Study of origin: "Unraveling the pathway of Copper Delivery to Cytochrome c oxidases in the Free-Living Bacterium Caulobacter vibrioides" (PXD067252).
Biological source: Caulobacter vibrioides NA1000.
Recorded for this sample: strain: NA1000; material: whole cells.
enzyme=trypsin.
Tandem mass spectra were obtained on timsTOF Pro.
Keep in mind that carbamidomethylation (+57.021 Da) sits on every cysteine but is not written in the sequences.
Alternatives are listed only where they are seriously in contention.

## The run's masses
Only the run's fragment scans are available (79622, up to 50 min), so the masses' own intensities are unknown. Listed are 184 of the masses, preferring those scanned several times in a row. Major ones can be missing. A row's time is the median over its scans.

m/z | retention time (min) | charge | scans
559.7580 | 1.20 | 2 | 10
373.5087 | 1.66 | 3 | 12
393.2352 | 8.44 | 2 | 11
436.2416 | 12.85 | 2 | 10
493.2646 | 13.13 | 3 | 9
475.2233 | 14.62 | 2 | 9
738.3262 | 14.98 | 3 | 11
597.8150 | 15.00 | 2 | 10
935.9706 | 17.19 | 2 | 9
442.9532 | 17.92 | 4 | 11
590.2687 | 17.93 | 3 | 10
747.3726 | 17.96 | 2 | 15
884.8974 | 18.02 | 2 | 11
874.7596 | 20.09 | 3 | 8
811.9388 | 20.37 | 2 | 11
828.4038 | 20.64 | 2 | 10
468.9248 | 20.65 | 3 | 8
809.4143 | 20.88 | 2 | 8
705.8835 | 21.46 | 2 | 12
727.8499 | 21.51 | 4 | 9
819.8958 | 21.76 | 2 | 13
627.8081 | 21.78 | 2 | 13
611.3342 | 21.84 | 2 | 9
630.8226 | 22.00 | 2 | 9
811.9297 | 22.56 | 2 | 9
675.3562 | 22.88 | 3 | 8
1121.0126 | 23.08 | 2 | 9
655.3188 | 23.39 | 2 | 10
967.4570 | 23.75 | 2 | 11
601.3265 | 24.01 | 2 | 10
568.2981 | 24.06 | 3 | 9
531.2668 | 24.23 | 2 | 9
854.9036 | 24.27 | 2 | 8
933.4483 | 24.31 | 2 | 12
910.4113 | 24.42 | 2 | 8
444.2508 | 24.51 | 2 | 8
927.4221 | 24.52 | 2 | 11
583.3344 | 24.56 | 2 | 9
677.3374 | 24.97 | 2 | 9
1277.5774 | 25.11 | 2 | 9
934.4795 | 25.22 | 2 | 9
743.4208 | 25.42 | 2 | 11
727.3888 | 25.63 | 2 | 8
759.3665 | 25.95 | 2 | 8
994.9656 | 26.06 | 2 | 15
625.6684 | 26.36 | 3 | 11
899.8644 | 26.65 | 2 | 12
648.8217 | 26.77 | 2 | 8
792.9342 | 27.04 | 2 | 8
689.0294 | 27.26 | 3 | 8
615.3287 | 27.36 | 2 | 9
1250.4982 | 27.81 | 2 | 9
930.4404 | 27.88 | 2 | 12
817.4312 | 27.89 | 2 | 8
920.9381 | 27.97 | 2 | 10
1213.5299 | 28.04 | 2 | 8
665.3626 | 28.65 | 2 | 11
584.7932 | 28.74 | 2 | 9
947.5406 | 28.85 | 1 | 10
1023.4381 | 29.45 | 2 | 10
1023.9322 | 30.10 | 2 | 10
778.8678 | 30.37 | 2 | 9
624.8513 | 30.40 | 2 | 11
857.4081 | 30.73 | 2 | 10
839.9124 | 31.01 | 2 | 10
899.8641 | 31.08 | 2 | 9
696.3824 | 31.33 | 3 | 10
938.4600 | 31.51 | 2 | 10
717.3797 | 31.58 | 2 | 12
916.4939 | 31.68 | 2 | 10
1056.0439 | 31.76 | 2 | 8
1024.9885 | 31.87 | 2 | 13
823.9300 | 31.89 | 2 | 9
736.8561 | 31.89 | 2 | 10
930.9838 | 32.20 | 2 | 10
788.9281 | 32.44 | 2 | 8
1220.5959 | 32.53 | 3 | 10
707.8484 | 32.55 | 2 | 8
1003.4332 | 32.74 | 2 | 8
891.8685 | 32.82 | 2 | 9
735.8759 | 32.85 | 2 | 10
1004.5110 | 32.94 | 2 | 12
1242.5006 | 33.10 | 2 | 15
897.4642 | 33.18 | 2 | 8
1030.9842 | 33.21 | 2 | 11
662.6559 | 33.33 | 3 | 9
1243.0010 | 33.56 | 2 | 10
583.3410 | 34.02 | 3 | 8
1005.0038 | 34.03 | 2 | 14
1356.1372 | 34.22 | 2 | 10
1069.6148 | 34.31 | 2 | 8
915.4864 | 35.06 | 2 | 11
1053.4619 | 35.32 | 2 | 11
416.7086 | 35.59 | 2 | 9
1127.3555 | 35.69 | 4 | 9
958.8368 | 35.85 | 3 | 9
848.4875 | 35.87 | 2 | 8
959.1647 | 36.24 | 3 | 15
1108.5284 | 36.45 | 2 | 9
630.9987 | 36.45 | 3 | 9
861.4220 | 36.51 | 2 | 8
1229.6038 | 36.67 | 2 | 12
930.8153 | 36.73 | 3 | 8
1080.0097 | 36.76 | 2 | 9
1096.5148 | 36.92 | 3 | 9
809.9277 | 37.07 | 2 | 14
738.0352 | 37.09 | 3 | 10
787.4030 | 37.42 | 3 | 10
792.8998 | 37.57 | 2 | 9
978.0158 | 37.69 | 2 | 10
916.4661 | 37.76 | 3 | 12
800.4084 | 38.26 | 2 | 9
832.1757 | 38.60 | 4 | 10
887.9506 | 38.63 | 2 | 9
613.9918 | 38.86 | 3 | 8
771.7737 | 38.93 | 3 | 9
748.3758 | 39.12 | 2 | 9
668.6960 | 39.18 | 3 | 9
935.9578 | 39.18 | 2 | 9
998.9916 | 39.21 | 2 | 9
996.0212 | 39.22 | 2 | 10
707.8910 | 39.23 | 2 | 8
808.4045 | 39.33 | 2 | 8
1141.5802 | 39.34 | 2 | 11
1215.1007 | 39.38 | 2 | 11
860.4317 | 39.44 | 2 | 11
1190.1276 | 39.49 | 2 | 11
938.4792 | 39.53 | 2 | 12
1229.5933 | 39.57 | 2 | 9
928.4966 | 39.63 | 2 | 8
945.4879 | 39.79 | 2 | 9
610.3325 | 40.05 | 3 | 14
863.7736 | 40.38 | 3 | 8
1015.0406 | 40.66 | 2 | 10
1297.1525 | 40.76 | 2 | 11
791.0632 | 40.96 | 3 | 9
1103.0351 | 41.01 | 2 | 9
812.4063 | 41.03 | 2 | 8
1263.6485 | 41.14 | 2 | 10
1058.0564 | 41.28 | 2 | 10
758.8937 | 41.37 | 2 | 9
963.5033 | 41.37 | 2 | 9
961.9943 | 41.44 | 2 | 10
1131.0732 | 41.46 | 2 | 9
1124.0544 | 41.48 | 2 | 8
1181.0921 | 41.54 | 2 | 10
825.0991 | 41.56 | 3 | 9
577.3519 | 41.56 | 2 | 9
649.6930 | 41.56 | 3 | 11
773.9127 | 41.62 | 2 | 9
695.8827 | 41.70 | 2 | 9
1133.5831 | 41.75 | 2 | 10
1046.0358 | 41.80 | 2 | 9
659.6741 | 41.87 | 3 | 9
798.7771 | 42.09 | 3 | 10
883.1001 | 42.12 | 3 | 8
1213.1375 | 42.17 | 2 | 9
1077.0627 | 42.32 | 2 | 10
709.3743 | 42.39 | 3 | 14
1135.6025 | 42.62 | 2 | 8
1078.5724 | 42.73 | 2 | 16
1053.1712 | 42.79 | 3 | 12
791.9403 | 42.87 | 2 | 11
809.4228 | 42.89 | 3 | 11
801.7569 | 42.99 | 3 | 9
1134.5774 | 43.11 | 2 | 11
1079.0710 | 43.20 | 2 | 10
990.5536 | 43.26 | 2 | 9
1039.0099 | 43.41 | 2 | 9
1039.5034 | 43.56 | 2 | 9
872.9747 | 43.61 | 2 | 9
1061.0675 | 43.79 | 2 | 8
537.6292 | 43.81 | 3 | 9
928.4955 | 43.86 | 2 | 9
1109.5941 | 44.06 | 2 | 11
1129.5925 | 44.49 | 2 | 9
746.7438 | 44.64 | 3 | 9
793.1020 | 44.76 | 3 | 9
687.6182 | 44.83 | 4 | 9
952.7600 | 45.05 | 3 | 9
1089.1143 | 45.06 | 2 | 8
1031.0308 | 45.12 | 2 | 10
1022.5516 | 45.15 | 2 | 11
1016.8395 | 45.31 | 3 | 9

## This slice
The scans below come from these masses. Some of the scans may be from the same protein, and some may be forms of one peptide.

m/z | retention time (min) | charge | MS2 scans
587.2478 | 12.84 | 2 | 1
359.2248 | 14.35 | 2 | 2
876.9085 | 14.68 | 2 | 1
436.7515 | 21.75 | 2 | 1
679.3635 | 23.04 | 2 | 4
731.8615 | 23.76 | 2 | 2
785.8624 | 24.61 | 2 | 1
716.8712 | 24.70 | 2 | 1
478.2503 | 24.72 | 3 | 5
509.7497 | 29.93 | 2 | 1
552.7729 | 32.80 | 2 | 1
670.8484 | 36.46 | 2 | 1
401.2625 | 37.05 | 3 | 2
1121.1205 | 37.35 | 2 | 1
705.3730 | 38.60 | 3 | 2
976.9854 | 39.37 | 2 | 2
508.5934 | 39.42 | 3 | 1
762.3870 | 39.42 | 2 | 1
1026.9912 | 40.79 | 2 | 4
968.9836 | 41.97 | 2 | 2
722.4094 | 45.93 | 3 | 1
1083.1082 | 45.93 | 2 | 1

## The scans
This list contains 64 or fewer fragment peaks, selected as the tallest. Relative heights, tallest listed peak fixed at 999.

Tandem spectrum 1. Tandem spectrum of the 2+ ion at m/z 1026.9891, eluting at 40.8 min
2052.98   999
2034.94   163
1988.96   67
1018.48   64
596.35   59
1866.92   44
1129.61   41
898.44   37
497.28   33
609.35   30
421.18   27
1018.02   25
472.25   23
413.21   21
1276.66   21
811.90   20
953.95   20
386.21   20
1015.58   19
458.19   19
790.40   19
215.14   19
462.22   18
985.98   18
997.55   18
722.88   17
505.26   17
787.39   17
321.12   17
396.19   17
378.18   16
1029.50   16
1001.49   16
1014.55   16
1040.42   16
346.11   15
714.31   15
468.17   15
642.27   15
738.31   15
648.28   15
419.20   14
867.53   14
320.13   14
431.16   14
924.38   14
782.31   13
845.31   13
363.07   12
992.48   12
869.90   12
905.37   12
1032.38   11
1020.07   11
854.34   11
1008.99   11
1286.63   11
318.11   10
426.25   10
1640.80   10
Best candidate: ADAGVDM[+15.9949]TFDFGTLVAHAAK
Match confidence: 90%
Other possibilities: -
From: Fumarylacetoacetase superfamily protein (CCNA_02614, A0A0H3CB03)
Fragment matches: 396.19 [b(5)-H2O]; 426.25 [y(4)]; 497.28 [y(5)]; 596.35 [y(6)]; 898.44 [y(17)^2]; 924.38 [b(9)]; 953.95 [b(19)^2]; 997.55 [y(10)-NH3]; 1018.48 [p-NH3^2]; 1129.61 [y(11)]; 1276.66 [y(12)]; 1866.92 [y(18)]; 2052.98 [p]

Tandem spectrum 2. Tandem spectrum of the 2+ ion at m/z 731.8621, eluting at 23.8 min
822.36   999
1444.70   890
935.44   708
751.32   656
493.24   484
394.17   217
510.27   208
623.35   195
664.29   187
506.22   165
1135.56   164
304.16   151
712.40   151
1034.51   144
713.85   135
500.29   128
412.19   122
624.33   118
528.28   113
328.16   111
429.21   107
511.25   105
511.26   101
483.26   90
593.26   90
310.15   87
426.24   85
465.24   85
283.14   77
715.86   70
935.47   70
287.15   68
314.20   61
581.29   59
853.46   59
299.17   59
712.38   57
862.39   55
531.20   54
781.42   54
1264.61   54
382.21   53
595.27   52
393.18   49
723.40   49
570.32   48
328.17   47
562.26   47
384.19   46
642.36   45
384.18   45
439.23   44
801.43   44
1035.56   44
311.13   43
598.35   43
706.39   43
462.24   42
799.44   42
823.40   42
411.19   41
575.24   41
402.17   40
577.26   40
Best candidate: QAGATVLASASSDER
Match confidence: 99%
Other possibilities: -
From: Quinone oxidoreductase (CCNA_01640, A0A0H3C737)
Fragment matches: 304.16 [y(2)]; 310.15 [b(4)-H2O]; 311.13 [b(4)-NH3]; 328.16 [b(4)]; 402.17 [y(3)-NH3]; 411.19 [b(5)-H2O]; 412.19 [b(5)-NH3]; 429.21 [b(5)]; 506.22 [y(4)]; 510.27 [b(6)-H2O]; 511.25 [b(6)-NH3]; 528.28 [b(6)]; 575.24 [y(5)-H2O]; 593.26 [y(5)]; 623.35 [b(7)-H2O]; 624.33 [b(7)-NH3]; 664.29 [y(6)]; 712.40 [b(8)]; 751.32 [y(7)]; 781.42 [b(9)-H2O]; 799.44 [b(9)]; 822.36 [y(8)]; 935.44 [y(9)]; 1034.51 [y(10)]; 1135.56 [y(11)]

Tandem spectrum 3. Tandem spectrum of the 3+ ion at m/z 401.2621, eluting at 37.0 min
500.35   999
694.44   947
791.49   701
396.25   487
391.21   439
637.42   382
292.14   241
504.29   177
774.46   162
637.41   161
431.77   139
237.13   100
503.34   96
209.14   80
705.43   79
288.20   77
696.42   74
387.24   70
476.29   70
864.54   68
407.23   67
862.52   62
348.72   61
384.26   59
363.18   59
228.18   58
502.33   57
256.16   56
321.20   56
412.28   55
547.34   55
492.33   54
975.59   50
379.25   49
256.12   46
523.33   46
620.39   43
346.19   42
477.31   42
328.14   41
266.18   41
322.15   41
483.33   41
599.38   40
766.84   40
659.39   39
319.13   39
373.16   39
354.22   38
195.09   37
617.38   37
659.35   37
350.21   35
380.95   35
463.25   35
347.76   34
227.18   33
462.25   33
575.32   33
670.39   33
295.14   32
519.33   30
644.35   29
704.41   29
Best candidate: LILAPGHVLLR
Match confidence: 99%
Other possibilities: -
From: Bifunctional protein GlmU (glmU, B8GYT1)
Fragment matches: 195.09 [int GH]; 227.18 [b(2)]; 237.13 [int HV]; 288.20 [y(2)]; 292.14 [int PGH]; 363.18 [int APGH]; 384.26 [y(3)-NH3]; 391.21 [int PGHV]; 396.25 [y(7)^2]; 431.77 [y(8)^2]; 483.33 [y(4)-NH3]; 500.35 [y(4)]; 617.38 [int PGHVLL]; 620.39 [y(5)-NH3]; 637.42 [y(5)]; 694.44 [y(6)]; 774.46 [y(7)-NH3]; 791.49 [y(7)]; 862.52 [y(8)]

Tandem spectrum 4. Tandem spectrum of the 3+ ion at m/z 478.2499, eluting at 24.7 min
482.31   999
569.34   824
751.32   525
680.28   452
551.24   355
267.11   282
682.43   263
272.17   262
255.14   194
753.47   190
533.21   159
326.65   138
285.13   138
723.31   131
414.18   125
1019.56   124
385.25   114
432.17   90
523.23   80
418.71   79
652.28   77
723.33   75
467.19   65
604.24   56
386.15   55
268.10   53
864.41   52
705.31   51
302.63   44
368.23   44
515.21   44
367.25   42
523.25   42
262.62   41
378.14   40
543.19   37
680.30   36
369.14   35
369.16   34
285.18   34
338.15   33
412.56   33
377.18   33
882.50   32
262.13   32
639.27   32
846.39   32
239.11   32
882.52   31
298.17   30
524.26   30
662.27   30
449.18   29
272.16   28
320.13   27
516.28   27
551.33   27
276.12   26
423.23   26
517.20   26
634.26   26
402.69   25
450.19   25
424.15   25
Best candidate: FHEHEALSPLPR
Match confidence: 99%
Other possibilities: -
From: Fumarylacetoacetase superfamily protein (CCNA_02614, A0A0H3CB03)
Fragment matches: 239.11 [int HE-CO]; 255.14 [y(2)-NH3]; 267.11 [int HE]; 272.17 [y(2)]; 276.12 [b(4)^2]; 285.13 [b(2)]; 285.18 [y(5)^2]; 367.25 [y(3)-H2O]; 368.23 [y(3)-NH3]; 385.25 [y(3)]; 414.18 [b(3)]; 482.31 [y(4)]; 533.21 [int HEHE]; 551.24 [b(4)]; 551.33 [y(5)-H2O]; 569.34 [y(5)]; 652.28 [a(5)]; 662.27 [b(5)-H2O]; 680.28 [b(5)]; 682.43 [y(6)]; 723.33 [a(6)]; 751.32 [b(6)]; 753.47 [y(7)]; 846.39 [b(7)-H2O]; 864.41 [b(7)]; 882.50 [y(8)]; 1019.56 [y(9)]

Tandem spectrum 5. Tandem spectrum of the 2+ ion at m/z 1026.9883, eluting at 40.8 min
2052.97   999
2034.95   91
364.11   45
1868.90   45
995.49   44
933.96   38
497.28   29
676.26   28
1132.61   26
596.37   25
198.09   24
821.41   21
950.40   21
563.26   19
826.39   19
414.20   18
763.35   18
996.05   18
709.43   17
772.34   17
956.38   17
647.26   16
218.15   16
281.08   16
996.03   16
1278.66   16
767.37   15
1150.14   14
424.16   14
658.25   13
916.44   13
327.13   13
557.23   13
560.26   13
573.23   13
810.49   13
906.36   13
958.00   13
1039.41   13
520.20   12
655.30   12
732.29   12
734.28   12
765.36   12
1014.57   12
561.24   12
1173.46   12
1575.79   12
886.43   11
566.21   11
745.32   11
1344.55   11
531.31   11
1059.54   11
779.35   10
Best candidate: ADAGVDM[+15.9949]TFDFGTLVAHAAK
Match confidence: 90%
Other possibilities: -
From: Fumarylacetoacetase superfamily protein (CCNA_02614, A0A0H3CB03)
Fragment matches: 218.15 [y(2)]; 414.20 [b(5)]; 497.28 [y(5)]; 658.25 [b(7)-H2O]; 676.26 [b(7)]; 709.43 [y(7)]; 810.49 [y(8)]; 906.36 [b(9)-H2O]; 933.96 [y(18)^2]; 1014.57 [y(10)]; 1039.41 [b(10)]; 1344.55 [b(13)]; 1575.79 [y(15)-CH4SO]; 2052.97 [p]

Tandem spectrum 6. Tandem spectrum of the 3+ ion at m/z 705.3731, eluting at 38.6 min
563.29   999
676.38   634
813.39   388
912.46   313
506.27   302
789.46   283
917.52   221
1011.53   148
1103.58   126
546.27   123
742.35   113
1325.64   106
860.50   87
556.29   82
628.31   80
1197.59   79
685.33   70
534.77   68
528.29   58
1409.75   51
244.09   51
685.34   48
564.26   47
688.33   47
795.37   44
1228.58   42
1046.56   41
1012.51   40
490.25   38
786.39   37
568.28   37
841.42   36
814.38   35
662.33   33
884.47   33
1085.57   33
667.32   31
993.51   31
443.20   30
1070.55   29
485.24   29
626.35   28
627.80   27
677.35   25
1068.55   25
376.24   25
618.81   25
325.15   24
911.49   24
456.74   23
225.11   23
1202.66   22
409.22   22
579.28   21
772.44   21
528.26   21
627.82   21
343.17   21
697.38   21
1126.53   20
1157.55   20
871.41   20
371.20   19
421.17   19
Best candidate: AFSHLEGAVVGEGALIGPYAR
Match confidence: 99%
Other possibilities: -
From: Bifunctional protein GlmU (glmU, B8GYT1)
Fragment matches: 244.09 [int GEG]; 343.17 [b(6)^2]; 409.22 [y(3)]; 443.20 [b(4)]; 506.27 [y(4)]; 528.29 [a(5)]; 534.77 [b(11)^2]; 546.27 [y(5)-NH3]; 556.29 [b(5)]; 563.29 [y(5)]; 618.81 [b(13)-H2O^2]; 627.80 [b(13)^2]; 667.32 [b(6)-H2O]; 676.38 [y(6)]; 685.33 [b(6)]; 742.35 [b(7)]; 789.46 [y(7)]; 795.37 [b(8)-H2O]; 813.39 [b(8)]; 860.50 [y(8)]; 884.47 [a(9)]; 912.46 [b(9)]; 917.52 [y(9)]; 993.51 [b(10)-H2O]; 1011.53 [b(10)]; 1046.56 [y(10)]; 1068.55 [b(11)]; 1085.57 [y(11)-H2O]; 1103.58 [y(11)]; 1197.59 [b(12)]; 1202.66 [y(12)]; 1325.64 [b(14)]

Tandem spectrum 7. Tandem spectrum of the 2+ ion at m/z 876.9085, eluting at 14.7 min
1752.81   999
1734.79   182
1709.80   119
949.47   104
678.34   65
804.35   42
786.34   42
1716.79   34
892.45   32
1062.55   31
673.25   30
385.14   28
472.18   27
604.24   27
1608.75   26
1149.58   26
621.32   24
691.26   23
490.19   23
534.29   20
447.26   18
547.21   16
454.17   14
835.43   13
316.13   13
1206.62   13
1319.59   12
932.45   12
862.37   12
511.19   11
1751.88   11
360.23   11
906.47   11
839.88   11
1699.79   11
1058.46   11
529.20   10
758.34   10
Best candidate: no confident match

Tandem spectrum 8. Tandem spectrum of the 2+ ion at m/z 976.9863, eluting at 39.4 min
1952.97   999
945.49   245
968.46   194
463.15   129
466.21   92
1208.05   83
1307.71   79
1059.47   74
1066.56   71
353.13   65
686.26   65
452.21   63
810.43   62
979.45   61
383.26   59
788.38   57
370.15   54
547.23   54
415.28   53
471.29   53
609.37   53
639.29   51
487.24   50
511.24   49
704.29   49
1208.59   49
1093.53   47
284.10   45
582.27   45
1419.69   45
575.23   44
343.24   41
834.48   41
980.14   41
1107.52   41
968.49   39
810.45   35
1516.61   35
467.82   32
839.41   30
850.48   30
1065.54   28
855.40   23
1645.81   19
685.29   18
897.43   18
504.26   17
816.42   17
Best candidate: CGPM[+15.9949]LAGLAESLEHGAVPK
Match confidence: 90%
Other possibilities: -
From: Fumarylacetoacetase superfamily protein (CCNA_02614, A0A0H3CB03)
Fragment matches: 343.24 [y(3)]; 471.29 [y(5)]; 511.24 [b(5)-CH4SO]; 575.23 [b(5)]; 685.29 [b(7)-H2O]; 850.48 [y(8)]; 855.40 [b(17)^2]; 968.46 [p-NH3^2]; 1066.56 [y(10)]; 1307.71 [y(13)]; 1645.81 [b(17)-CH4SO]; 1952.97 [p]

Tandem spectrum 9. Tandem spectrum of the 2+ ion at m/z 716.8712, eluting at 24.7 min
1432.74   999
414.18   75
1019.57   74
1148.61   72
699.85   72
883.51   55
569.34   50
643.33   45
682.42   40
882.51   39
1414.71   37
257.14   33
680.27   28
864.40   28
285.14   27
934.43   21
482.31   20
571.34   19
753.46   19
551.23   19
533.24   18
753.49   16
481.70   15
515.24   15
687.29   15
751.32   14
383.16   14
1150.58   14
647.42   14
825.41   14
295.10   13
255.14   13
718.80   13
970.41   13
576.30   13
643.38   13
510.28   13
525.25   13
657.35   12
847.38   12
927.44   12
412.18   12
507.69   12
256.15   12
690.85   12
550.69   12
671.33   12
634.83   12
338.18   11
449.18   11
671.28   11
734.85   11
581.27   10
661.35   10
Same neutral mass as scan 4, at another charge and at about the same time. Recurring here: that scan's b(6), b(7), y(4), y(5), y(6), y(7), y(8) and y(9).
Best candidate: FHEHEALSPLPR
Match confidence: 99%
Other possibilities: -
From: Fumarylacetoacetase superfamily protein (CCNA_02614, A0A0H3CB03)
Fragment matches: 255.14 [y(2)-NH3]; 257.14 [a(2)]; 285.14 [b(2)]; 414.18 [b(3)]; 482.31 [y(4)]; 510.28 [y(9)^2]; 533.24 [b(4)-H2O]; 551.23 [b(4)]; 569.34 [y(5)]; 634.83 [y(11)-NH3^2]; 643.33 [y(11)^2]; 680.27 [b(5)]; 682.42 [y(6)]; 751.32 [b(6)]; 753.46 [y(7)]; 864.40 [b(7)]; 882.51 [y(8)]; 1019.57 [y(9)]; 1148.61 [y(10)]; 1432.74 [p]

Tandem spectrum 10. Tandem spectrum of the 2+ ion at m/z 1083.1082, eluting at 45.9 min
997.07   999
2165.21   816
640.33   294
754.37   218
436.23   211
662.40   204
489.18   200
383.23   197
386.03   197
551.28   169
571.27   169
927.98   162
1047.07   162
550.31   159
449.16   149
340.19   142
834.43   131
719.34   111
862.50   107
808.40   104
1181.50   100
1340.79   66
Best candidate: TAPLEQNAPVLVALAQIFNR
Match confidence: 90%
Other possibilities: -
From: Glucose-6-phosphate isomerase (pgi, B8GY92)
Fragment matches: 340.19 [int PLE]; 383.23 [b(4)]; 436.23 [y(3)]; 640.33 [b(6)]; 662.40 [y(12)-NH3^2]; 754.37 [b(7)]; 997.07 [y(18)^2]; 1340.79 [y(12)]; 2165.21 [p]

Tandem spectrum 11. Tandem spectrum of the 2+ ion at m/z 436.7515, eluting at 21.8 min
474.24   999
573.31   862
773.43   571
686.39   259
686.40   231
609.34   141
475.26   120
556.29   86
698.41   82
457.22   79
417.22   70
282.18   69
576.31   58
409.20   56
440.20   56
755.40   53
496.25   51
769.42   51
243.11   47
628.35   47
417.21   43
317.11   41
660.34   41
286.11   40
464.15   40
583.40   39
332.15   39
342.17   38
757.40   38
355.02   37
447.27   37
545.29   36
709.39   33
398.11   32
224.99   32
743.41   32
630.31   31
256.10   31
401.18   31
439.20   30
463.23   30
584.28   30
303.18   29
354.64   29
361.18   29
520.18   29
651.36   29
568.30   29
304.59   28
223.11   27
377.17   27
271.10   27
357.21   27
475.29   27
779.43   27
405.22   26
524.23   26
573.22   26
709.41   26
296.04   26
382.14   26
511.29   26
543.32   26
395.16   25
Best candidate: VSLVGNAGR
Match confidence: 99%
Other possibilities: -
From: Quinone oxidoreductase (CCNA_01640, A0A0H3C737)
Fragment matches: 243.11 [int GNA]; 282.18 [b(3)-H2O]; 303.18 [y(3)]; 357.21 [int SLVG]; 417.22 [y(4)]; 457.22 [y(5)-NH3]; 474.24 [y(5)]; 556.29 [y(6)-NH3]; 573.31 [y(6)]; 686.40 [y(7)]; 773.43 [y(8)]

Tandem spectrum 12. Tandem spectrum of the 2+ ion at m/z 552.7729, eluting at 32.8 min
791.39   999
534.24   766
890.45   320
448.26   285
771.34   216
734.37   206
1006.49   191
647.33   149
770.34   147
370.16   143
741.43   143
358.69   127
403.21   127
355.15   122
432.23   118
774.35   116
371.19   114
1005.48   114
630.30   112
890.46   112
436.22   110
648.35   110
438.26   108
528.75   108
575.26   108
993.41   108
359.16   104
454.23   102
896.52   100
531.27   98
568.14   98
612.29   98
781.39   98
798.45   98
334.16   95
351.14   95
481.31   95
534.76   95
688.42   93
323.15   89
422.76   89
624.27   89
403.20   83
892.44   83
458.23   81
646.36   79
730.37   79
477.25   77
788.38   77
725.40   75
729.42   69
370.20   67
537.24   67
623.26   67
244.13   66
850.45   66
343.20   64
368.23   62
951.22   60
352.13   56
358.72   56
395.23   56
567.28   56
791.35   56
Best candidate: VDVGSLMGGNR
Match confidence: 90%
Other possibilities: -
From: Quinone oxidoreductase (CCNA_01640, A0A0H3C737)
Fragment matches: 244.13 [int VGS]; 343.20 [a(4)]; 358.69 [y(7)-H2O^2]; 371.19 [b(4)]; 403.21 [y(4)]; 458.23 [b(5)]; 534.24 [y(5)]; 630.30 [y(6)-NH3]; 647.33 [y(6)]; 734.37 [y(7)]; 774.35 [y(8)-NH3]; 791.39 [y(8)]; 890.45 [y(9)]; 1005.48 [y(10)]

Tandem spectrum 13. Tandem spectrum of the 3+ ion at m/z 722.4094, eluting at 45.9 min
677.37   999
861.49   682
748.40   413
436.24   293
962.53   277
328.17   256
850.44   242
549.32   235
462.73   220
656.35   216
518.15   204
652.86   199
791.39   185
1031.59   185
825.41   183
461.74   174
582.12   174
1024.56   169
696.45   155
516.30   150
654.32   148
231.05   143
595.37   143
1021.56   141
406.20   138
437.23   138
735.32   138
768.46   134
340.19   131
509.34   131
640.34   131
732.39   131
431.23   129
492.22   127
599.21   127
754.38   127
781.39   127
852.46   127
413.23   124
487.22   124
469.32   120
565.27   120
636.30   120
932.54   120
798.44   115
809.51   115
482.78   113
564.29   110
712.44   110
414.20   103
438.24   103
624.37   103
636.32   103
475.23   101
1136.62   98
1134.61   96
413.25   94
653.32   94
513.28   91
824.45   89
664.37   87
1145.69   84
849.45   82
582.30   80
The same neutral mass as scan 10, at another charge and at about the same time. The peaks in common include that scan's b(6), b(7) and y(3).
Best candidate: TAPLEQNAPVLVALAQIFNR
Match confidence: 99%
Other possibilities: -
From: Glucose-6-phosphate isomerase (pgi, B8GY92)
Fragment matches: 436.24 [y(3)]; 516.30 [y(9)^2]; 549.32 [y(4)]; 640.34 [b(6)]; 653.32 [int PLEQNA]; 677.37 [y(5)]; 748.40 [y(6)]; 754.38 [b(7)]; 825.41 [b(8)]; 861.49 [y(7)]; 932.54 [y(8)]; 1031.59 [y(9)]; 1134.61 [b(11)]

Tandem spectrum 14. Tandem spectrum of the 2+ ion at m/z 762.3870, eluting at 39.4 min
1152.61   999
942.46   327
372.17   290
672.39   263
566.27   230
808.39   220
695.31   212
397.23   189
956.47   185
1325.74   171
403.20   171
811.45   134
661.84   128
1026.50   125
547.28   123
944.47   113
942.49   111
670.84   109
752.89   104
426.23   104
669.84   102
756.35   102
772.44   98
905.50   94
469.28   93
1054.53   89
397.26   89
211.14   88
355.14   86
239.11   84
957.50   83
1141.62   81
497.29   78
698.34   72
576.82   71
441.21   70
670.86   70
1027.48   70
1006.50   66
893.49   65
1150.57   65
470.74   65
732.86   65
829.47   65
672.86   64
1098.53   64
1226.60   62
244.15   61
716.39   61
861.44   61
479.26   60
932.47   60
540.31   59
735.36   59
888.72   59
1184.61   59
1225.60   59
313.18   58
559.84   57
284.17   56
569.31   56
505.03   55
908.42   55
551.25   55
Best candidate: NAWPIPEGFDLHK
Match confidence: 99%
Other possibilities: -
From: Quinone oxidoreductase (CCNA_01640, A0A0H3C737)
Fragment matches: 284.17 [y(2)]; 355.14 [b(3)-NH3]; 372.17 [b(3)]; 397.23 [int WPI]; 397.26 [y(3)]; 576.82 [y(10)^2]; 669.84 [y(11)^2]; 808.39 [b(7)]; 942.46 [y(8)]; 1152.61 [y(10)]

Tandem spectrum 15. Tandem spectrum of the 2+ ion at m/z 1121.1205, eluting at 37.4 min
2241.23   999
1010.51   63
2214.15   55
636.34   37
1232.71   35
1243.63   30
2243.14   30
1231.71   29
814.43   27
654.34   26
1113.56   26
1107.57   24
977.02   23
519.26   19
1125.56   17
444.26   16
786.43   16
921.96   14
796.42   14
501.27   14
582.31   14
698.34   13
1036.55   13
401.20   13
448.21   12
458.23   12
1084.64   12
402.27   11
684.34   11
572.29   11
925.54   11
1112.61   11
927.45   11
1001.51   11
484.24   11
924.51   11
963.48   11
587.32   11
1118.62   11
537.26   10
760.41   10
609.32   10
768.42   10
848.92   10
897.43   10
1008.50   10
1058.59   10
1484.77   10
Best candidate: LGPDATVIQDPPLGTGHAVLAAK
Match confidence: 60%
Other possibilities: -
From: Bifunctional protein GlmU (glmU, B8GYT1), if the peptide is right
Fragment matches: 402.27 [y(4)]; 537.26 [b(6)-H2O]; 654.34 [b(7)]; 977.02 [b(20)^2]; 1010.51 [b(10)]; 1107.57 [b(11)]; 1231.71 [y(13)]; 1232.71 [y(13)+i]

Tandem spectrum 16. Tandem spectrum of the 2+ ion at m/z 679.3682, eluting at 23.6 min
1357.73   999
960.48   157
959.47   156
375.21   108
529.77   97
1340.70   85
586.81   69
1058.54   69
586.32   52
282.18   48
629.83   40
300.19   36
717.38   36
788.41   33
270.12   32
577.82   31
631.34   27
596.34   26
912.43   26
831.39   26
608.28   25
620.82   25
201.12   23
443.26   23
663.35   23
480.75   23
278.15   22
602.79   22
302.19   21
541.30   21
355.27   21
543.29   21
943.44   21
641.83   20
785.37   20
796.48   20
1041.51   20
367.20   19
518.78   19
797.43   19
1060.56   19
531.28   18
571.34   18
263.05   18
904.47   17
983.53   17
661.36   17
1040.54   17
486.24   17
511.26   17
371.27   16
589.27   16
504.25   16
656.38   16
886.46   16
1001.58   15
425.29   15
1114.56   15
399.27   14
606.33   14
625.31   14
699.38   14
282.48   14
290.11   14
Relative to scan 11, the neutral mass is about 485.23 Da heavier. Moved by the same mass: scan 11's y(3) to 788.41 (y(7) here), y(5) to 959.47 (y(9) here), y(6) to 1058.54 (y(10) here).
Best candidate: VSLVGNAGREPMK
Match confidence: 99%
Other possibilities: -
From: Quinone oxidoreductase (CCNA_01640, A0A0H3C737)
Fragment matches: 278.15 [y(2)]; 282.18 [b(3)-H2O]; 300.19 [b(3)]; 375.21 [y(3)]; 399.27 [b(4)]; 486.24 [y(4)-H2O]; 504.25 [y(4)]; 529.77 [y(10)^2]; 586.32 [y(11)^2]; 586.81 [y(11)^2+i]; 620.82 [y(12)-H2O^2]; 629.83 [y(12)^2]; 717.38 [y(6)]; 788.41 [y(7)]; 959.47 [y(9)]; 983.53 [b(10)]; 1040.54 [y(10)-H2O]; 1041.51 [y(10)-NH3]; 1058.54 [y(10)]; 1357.73 [p]

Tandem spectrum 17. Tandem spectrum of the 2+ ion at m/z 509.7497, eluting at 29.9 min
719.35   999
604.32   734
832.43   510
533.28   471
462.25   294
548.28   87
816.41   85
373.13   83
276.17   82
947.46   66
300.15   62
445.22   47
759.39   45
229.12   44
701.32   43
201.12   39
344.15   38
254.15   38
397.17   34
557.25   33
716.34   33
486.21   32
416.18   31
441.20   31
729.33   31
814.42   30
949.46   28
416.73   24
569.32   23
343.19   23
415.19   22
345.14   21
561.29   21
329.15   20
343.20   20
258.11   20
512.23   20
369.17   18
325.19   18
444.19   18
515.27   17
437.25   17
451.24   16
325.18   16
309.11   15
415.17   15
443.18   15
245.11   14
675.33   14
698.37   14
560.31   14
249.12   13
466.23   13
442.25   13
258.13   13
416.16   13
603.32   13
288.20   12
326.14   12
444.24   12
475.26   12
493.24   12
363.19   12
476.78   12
Best candidate: ADLDAAWTR
Match confidence: 99%
Other possibilities: -
From: Glucose-6-phosphate isomerase (pgi, B8GY92)
Fragment matches: 201.12 [int DL-CO]; 229.12 [int DL]; 258.11 [int DAA]; 258.13 [int AW]; 276.17 [y(2)]; 300.15 [b(3)]; 344.15 [int DLD]; 397.17 [b(4)-H2O]; 415.19 [b(4)]; 416.73 [y(7)^2]; 444.19 [int DAAW]; 444.24 [y(3)-H2O]; 445.22 [y(3)-NH3]; 462.25 [y(3)]; 486.21 [b(5)]; 515.27 [y(4)-H2O]; 533.28 [y(4)]; 557.25 [b(6)]; 604.32 [y(5)]; 719.35 [y(6)]; 814.42 [y(7)-H2O]; 832.43 [y(7)]; 947.46 [y(8)]

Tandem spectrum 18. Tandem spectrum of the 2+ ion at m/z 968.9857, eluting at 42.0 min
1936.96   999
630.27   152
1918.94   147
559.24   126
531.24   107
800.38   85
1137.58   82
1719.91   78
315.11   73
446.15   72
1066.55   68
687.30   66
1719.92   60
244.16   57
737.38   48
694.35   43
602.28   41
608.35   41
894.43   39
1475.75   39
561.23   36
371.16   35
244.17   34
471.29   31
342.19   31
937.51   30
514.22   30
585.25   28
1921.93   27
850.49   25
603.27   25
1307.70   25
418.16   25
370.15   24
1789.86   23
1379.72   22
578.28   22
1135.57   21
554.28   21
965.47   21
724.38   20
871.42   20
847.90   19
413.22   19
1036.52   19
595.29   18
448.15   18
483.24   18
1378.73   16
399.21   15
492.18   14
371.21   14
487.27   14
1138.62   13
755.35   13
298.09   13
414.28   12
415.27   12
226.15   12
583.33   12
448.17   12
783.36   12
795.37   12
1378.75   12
Against scan 8, the neutral mass is about 16.00 Da lighter. Recurring here: that scan's y(5), y(8), y(10) and y(13). Moved by the same mass: scan 8's b(5) to 559.24.
Best candidate: CGPMLAGLAESLEHGAVPK
Match confidence: 99%
Other possibilities: -
From: Fumarylacetoacetase superfamily protein (CCNA_02614, A0A0H3CB03)
Fragment matches: 226.15 [y(2)-H2O]; 244.16 [y(2)]; 315.11 [b(3)]; 342.19 [int PML]; 399.21 [int GPML]; 413.22 [int PMLA]; 418.16 [a(4)]; 446.15 [b(4)]; 471.29 [y(5)]; 531.24 [a(5)]; 559.24 [b(5)]; 608.35 [y(6)]; 630.27 [b(6)]; 687.30 [b(7)]; 737.38 [y(7)]; 800.38 [b(8)]; 850.49 [y(8)]; 871.42 [b(9)]; 937.51 [y(9)]; 1066.55 [y(10)]; 1137.58 [y(11)]; 1307.70 [y(13)]; 1378.73 [y(14)]; 1719.91 [y(17)]; 1936.96 [p]

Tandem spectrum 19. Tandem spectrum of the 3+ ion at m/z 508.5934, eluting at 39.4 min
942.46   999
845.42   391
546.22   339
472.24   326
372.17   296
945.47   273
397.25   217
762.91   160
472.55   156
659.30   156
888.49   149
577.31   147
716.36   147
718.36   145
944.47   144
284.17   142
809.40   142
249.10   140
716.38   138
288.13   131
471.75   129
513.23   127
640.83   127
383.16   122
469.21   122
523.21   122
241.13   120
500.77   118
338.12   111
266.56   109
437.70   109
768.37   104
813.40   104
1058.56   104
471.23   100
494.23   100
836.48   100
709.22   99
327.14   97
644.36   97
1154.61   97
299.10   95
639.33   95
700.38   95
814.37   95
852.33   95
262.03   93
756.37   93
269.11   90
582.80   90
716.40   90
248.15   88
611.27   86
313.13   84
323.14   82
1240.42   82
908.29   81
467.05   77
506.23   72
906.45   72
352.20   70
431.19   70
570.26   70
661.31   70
Same neutral mass as scan 14, at another charge and at about the same time. Shared peaks include scan 14's b(3), y(2), y(3) and y(8).
Best candidate: NAWPIPEGFDLHK
Match confidence: 99%
Other possibilities: -
From: Quinone oxidoreductase (CCNA_01640, A0A0H3C737)
Fragment matches: 284.17 [y(2)]; 372.17 [b(3)]; 397.25 [y(3)]; 431.19 [int PEGF]; 469.21 [b(4)]; 546.22 [int PEGFD]; 659.30 [int PEGFDL]; 716.38 [y(6)]; 845.42 [y(7)]; 942.46 [y(8)]

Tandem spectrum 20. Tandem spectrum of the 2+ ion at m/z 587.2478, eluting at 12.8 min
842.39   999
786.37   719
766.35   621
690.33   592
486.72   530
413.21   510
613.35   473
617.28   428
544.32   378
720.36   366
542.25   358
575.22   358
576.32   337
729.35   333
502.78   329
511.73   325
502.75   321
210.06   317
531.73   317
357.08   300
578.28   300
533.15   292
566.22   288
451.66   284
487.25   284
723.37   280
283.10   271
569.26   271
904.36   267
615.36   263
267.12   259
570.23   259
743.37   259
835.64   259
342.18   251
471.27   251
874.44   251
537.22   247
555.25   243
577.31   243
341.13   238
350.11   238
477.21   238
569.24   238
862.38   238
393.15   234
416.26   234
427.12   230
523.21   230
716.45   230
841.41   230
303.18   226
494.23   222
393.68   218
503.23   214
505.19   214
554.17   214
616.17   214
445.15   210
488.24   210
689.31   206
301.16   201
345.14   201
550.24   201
Best candidate: SDEGPAGM[+15.9949]HEK
Match confidence: 90%
Other possibilities: -
From: Glucose-6-phosphate isomerase (pgi, B8GY92)
Fragment matches: 413.21 [y(3)]; 477.21 [y(9)-H2O^2]; 505.19 [b(10)-H2O^2]; 617.28 [y(5)]; 842.39 [y(8)]

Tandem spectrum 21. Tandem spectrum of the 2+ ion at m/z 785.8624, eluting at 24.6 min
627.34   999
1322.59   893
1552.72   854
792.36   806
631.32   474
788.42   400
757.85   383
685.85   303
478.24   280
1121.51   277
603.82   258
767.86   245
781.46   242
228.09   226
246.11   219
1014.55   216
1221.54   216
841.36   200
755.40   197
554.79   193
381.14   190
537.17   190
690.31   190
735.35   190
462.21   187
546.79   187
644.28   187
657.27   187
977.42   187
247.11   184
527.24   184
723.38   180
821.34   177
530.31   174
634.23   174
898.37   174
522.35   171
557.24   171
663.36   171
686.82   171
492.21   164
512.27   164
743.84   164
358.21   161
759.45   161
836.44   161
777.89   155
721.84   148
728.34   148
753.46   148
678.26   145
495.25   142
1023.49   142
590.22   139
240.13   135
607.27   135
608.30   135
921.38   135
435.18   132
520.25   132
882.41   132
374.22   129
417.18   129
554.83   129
Best candidate: TFTTQETMAN[+0.9840]AGAAR
Match confidence: 45%
Other possibilities: -
From: Glucose-6-phosphate isomerase (pgi, B8GY92), if the peptide is right
Fragment matches: 374.22 [y(4)]; 631.32 [y(7)]; 690.31 [b(6)-H2O]; 735.35 [y(14)^2]; 792.36 [b(7)-NH3]; 1221.54 [y(12)]; 1322.59 [y(13)]

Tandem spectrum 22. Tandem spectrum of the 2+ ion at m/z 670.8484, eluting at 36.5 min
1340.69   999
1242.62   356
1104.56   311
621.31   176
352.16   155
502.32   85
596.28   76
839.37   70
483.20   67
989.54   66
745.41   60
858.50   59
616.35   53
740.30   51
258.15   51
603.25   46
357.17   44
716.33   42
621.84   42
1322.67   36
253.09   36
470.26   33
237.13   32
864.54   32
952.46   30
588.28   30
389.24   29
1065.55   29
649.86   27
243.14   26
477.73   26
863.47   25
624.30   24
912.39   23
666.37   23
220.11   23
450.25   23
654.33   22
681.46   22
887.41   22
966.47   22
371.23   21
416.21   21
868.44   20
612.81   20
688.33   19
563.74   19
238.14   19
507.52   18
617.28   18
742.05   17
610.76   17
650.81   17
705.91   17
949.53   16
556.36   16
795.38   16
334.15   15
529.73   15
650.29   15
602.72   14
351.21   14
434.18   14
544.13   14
Best candidate: VHDMIQDLIEK
Match confidence: 99%
Other possibilities: -
From: Quinone oxidoreductase (CCNA_01640, A0A0H3C737)
Fragment matches: 237.13 [b(2)]; 258.15 [y(2)-H2O]; 334.15 [b(3)-H2O]; 352.16 [b(3)]; 357.17 [int IQD]; 371.23 [y(3)-H2O]; 389.24 [y(3)]; 470.26 [int IQDL]; 483.20 [b(4)]; 502.32 [y(4)]; 596.28 [b(5)]; 612.81 [y(10)-NH3^2]; 621.31 [y(10)^2]; 745.41 [y(6)]; 839.37 [b(7)]; 858.50 [y(7)]; 952.46 [b(8)]; 989.54 [y(8)]; 1065.55 [b(9)]; 1104.56 [y(9)]; 1340.69 [p]

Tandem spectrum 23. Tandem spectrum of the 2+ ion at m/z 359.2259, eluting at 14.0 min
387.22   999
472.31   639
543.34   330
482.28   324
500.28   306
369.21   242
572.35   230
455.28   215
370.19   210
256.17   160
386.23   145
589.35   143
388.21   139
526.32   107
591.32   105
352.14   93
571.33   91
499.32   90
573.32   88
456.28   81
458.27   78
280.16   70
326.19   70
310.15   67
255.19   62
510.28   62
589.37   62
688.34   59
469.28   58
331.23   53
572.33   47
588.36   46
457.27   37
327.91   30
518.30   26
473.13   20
Best candidate: unassigned

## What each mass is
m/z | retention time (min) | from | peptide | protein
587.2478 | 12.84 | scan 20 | SDEGPAGM[+15.9949]HEK | pgi
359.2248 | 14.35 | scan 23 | unassigned | -
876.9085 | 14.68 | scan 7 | unassigned | -
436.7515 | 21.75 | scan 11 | VSLVGNAGR | Quinone oxidoreductase (A0A0H3C737)
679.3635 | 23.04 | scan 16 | VSLVGNAGREPMK | Quinone oxidoreductase (A0A0H3C737)
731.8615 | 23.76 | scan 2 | QAGATVLASASSDER | Quinone oxidoreductase (A0A0H3C737)
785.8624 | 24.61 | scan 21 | TFTTQETMAN[+0.9840]AGAAR (only a guess) | pgi, if the peptide is right
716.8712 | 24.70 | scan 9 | FHEHEALSPLPR | Fumarylacetoacetase superfamily protein (A0A0H3CB03)
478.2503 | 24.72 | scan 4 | FHEHEALSPLPR | Fumarylacetoacetase superfamily protein (A0A0H3CB03)
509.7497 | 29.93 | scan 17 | ADLDAAWTR | pgi
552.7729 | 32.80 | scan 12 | VDVGSLMGGNR | Quinone oxidoreductase (A0A0H3C737)
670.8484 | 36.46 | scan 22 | VHDMIQDLIEK | Quinone oxidoreductase (A0A0H3C737)
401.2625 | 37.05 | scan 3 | LILAPGHVLLR | glmU
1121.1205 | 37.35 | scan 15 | LGPDATVIQDPPLGTGHAVLAAK (uncertain) | glmU, if the peptide is right
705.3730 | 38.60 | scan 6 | AFSHLEGAVVGEGALIGPYAR | glmU
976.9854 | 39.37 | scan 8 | CGPM[+15.9949]LAGLAESLEHGAVPK | Fumarylacetoacetase superfamily protein (A0A0H3CB03)
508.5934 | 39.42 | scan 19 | NAWPIPEGFDLHK | Quinone oxidoreductase (A0A0H3C737)
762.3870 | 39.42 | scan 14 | NAWPIPEGFDLHK | Quinone oxidoreductase (A0A0H3C737)
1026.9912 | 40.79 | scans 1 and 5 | ADAGVDM[+15.9949]TFDFGTLVAHAAK | Fumarylacetoacetase superfamily protein (A0A0H3CB03)
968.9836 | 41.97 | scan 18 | CGPMLAGLAESLEHGAVPK | Fumarylacetoacetase superfamily protein (A0A0H3CB03)
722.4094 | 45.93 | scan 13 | TAPLEQNAPVLVALAQIFNR | pgi
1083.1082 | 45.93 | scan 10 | TAPLEQNAPVLVALAQIFNR | pgi

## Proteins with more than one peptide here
- Scans 1, 4, 5, 8, 9 and 18: 3 peptides of Fumarylacetoacetase superfamily protein (CCNA_02614, A0A0H3CB03). These scans cover residues 44-62, 65-76 and 230-249 of its 335 residues.
- Scans 2, 11, 12, 14, 16, 19 and 22: 6 peptides of Quinone oxidoreductase (CCNA_01640, A0A0H3C737). These scans cover residues 102-114, 160-174, 232-255 and 271-281 of its 320 residues.
- Scans 3 and 6: 2 peptides of Bifunctional protein GlmU (glmU, B8GYT1). These scans cover residues 152-162 and 304-324 of its 462 residues. Scan 15 may belong here too.
- Scans 10, 13, 17 and 20: 3 peptides of Glucose-6-phosphate isomerase (pgi, B8GY92). These scans cover residues 2-10, 300-319 and 403-413 of its 539 residues. Scan 21 may belong here too.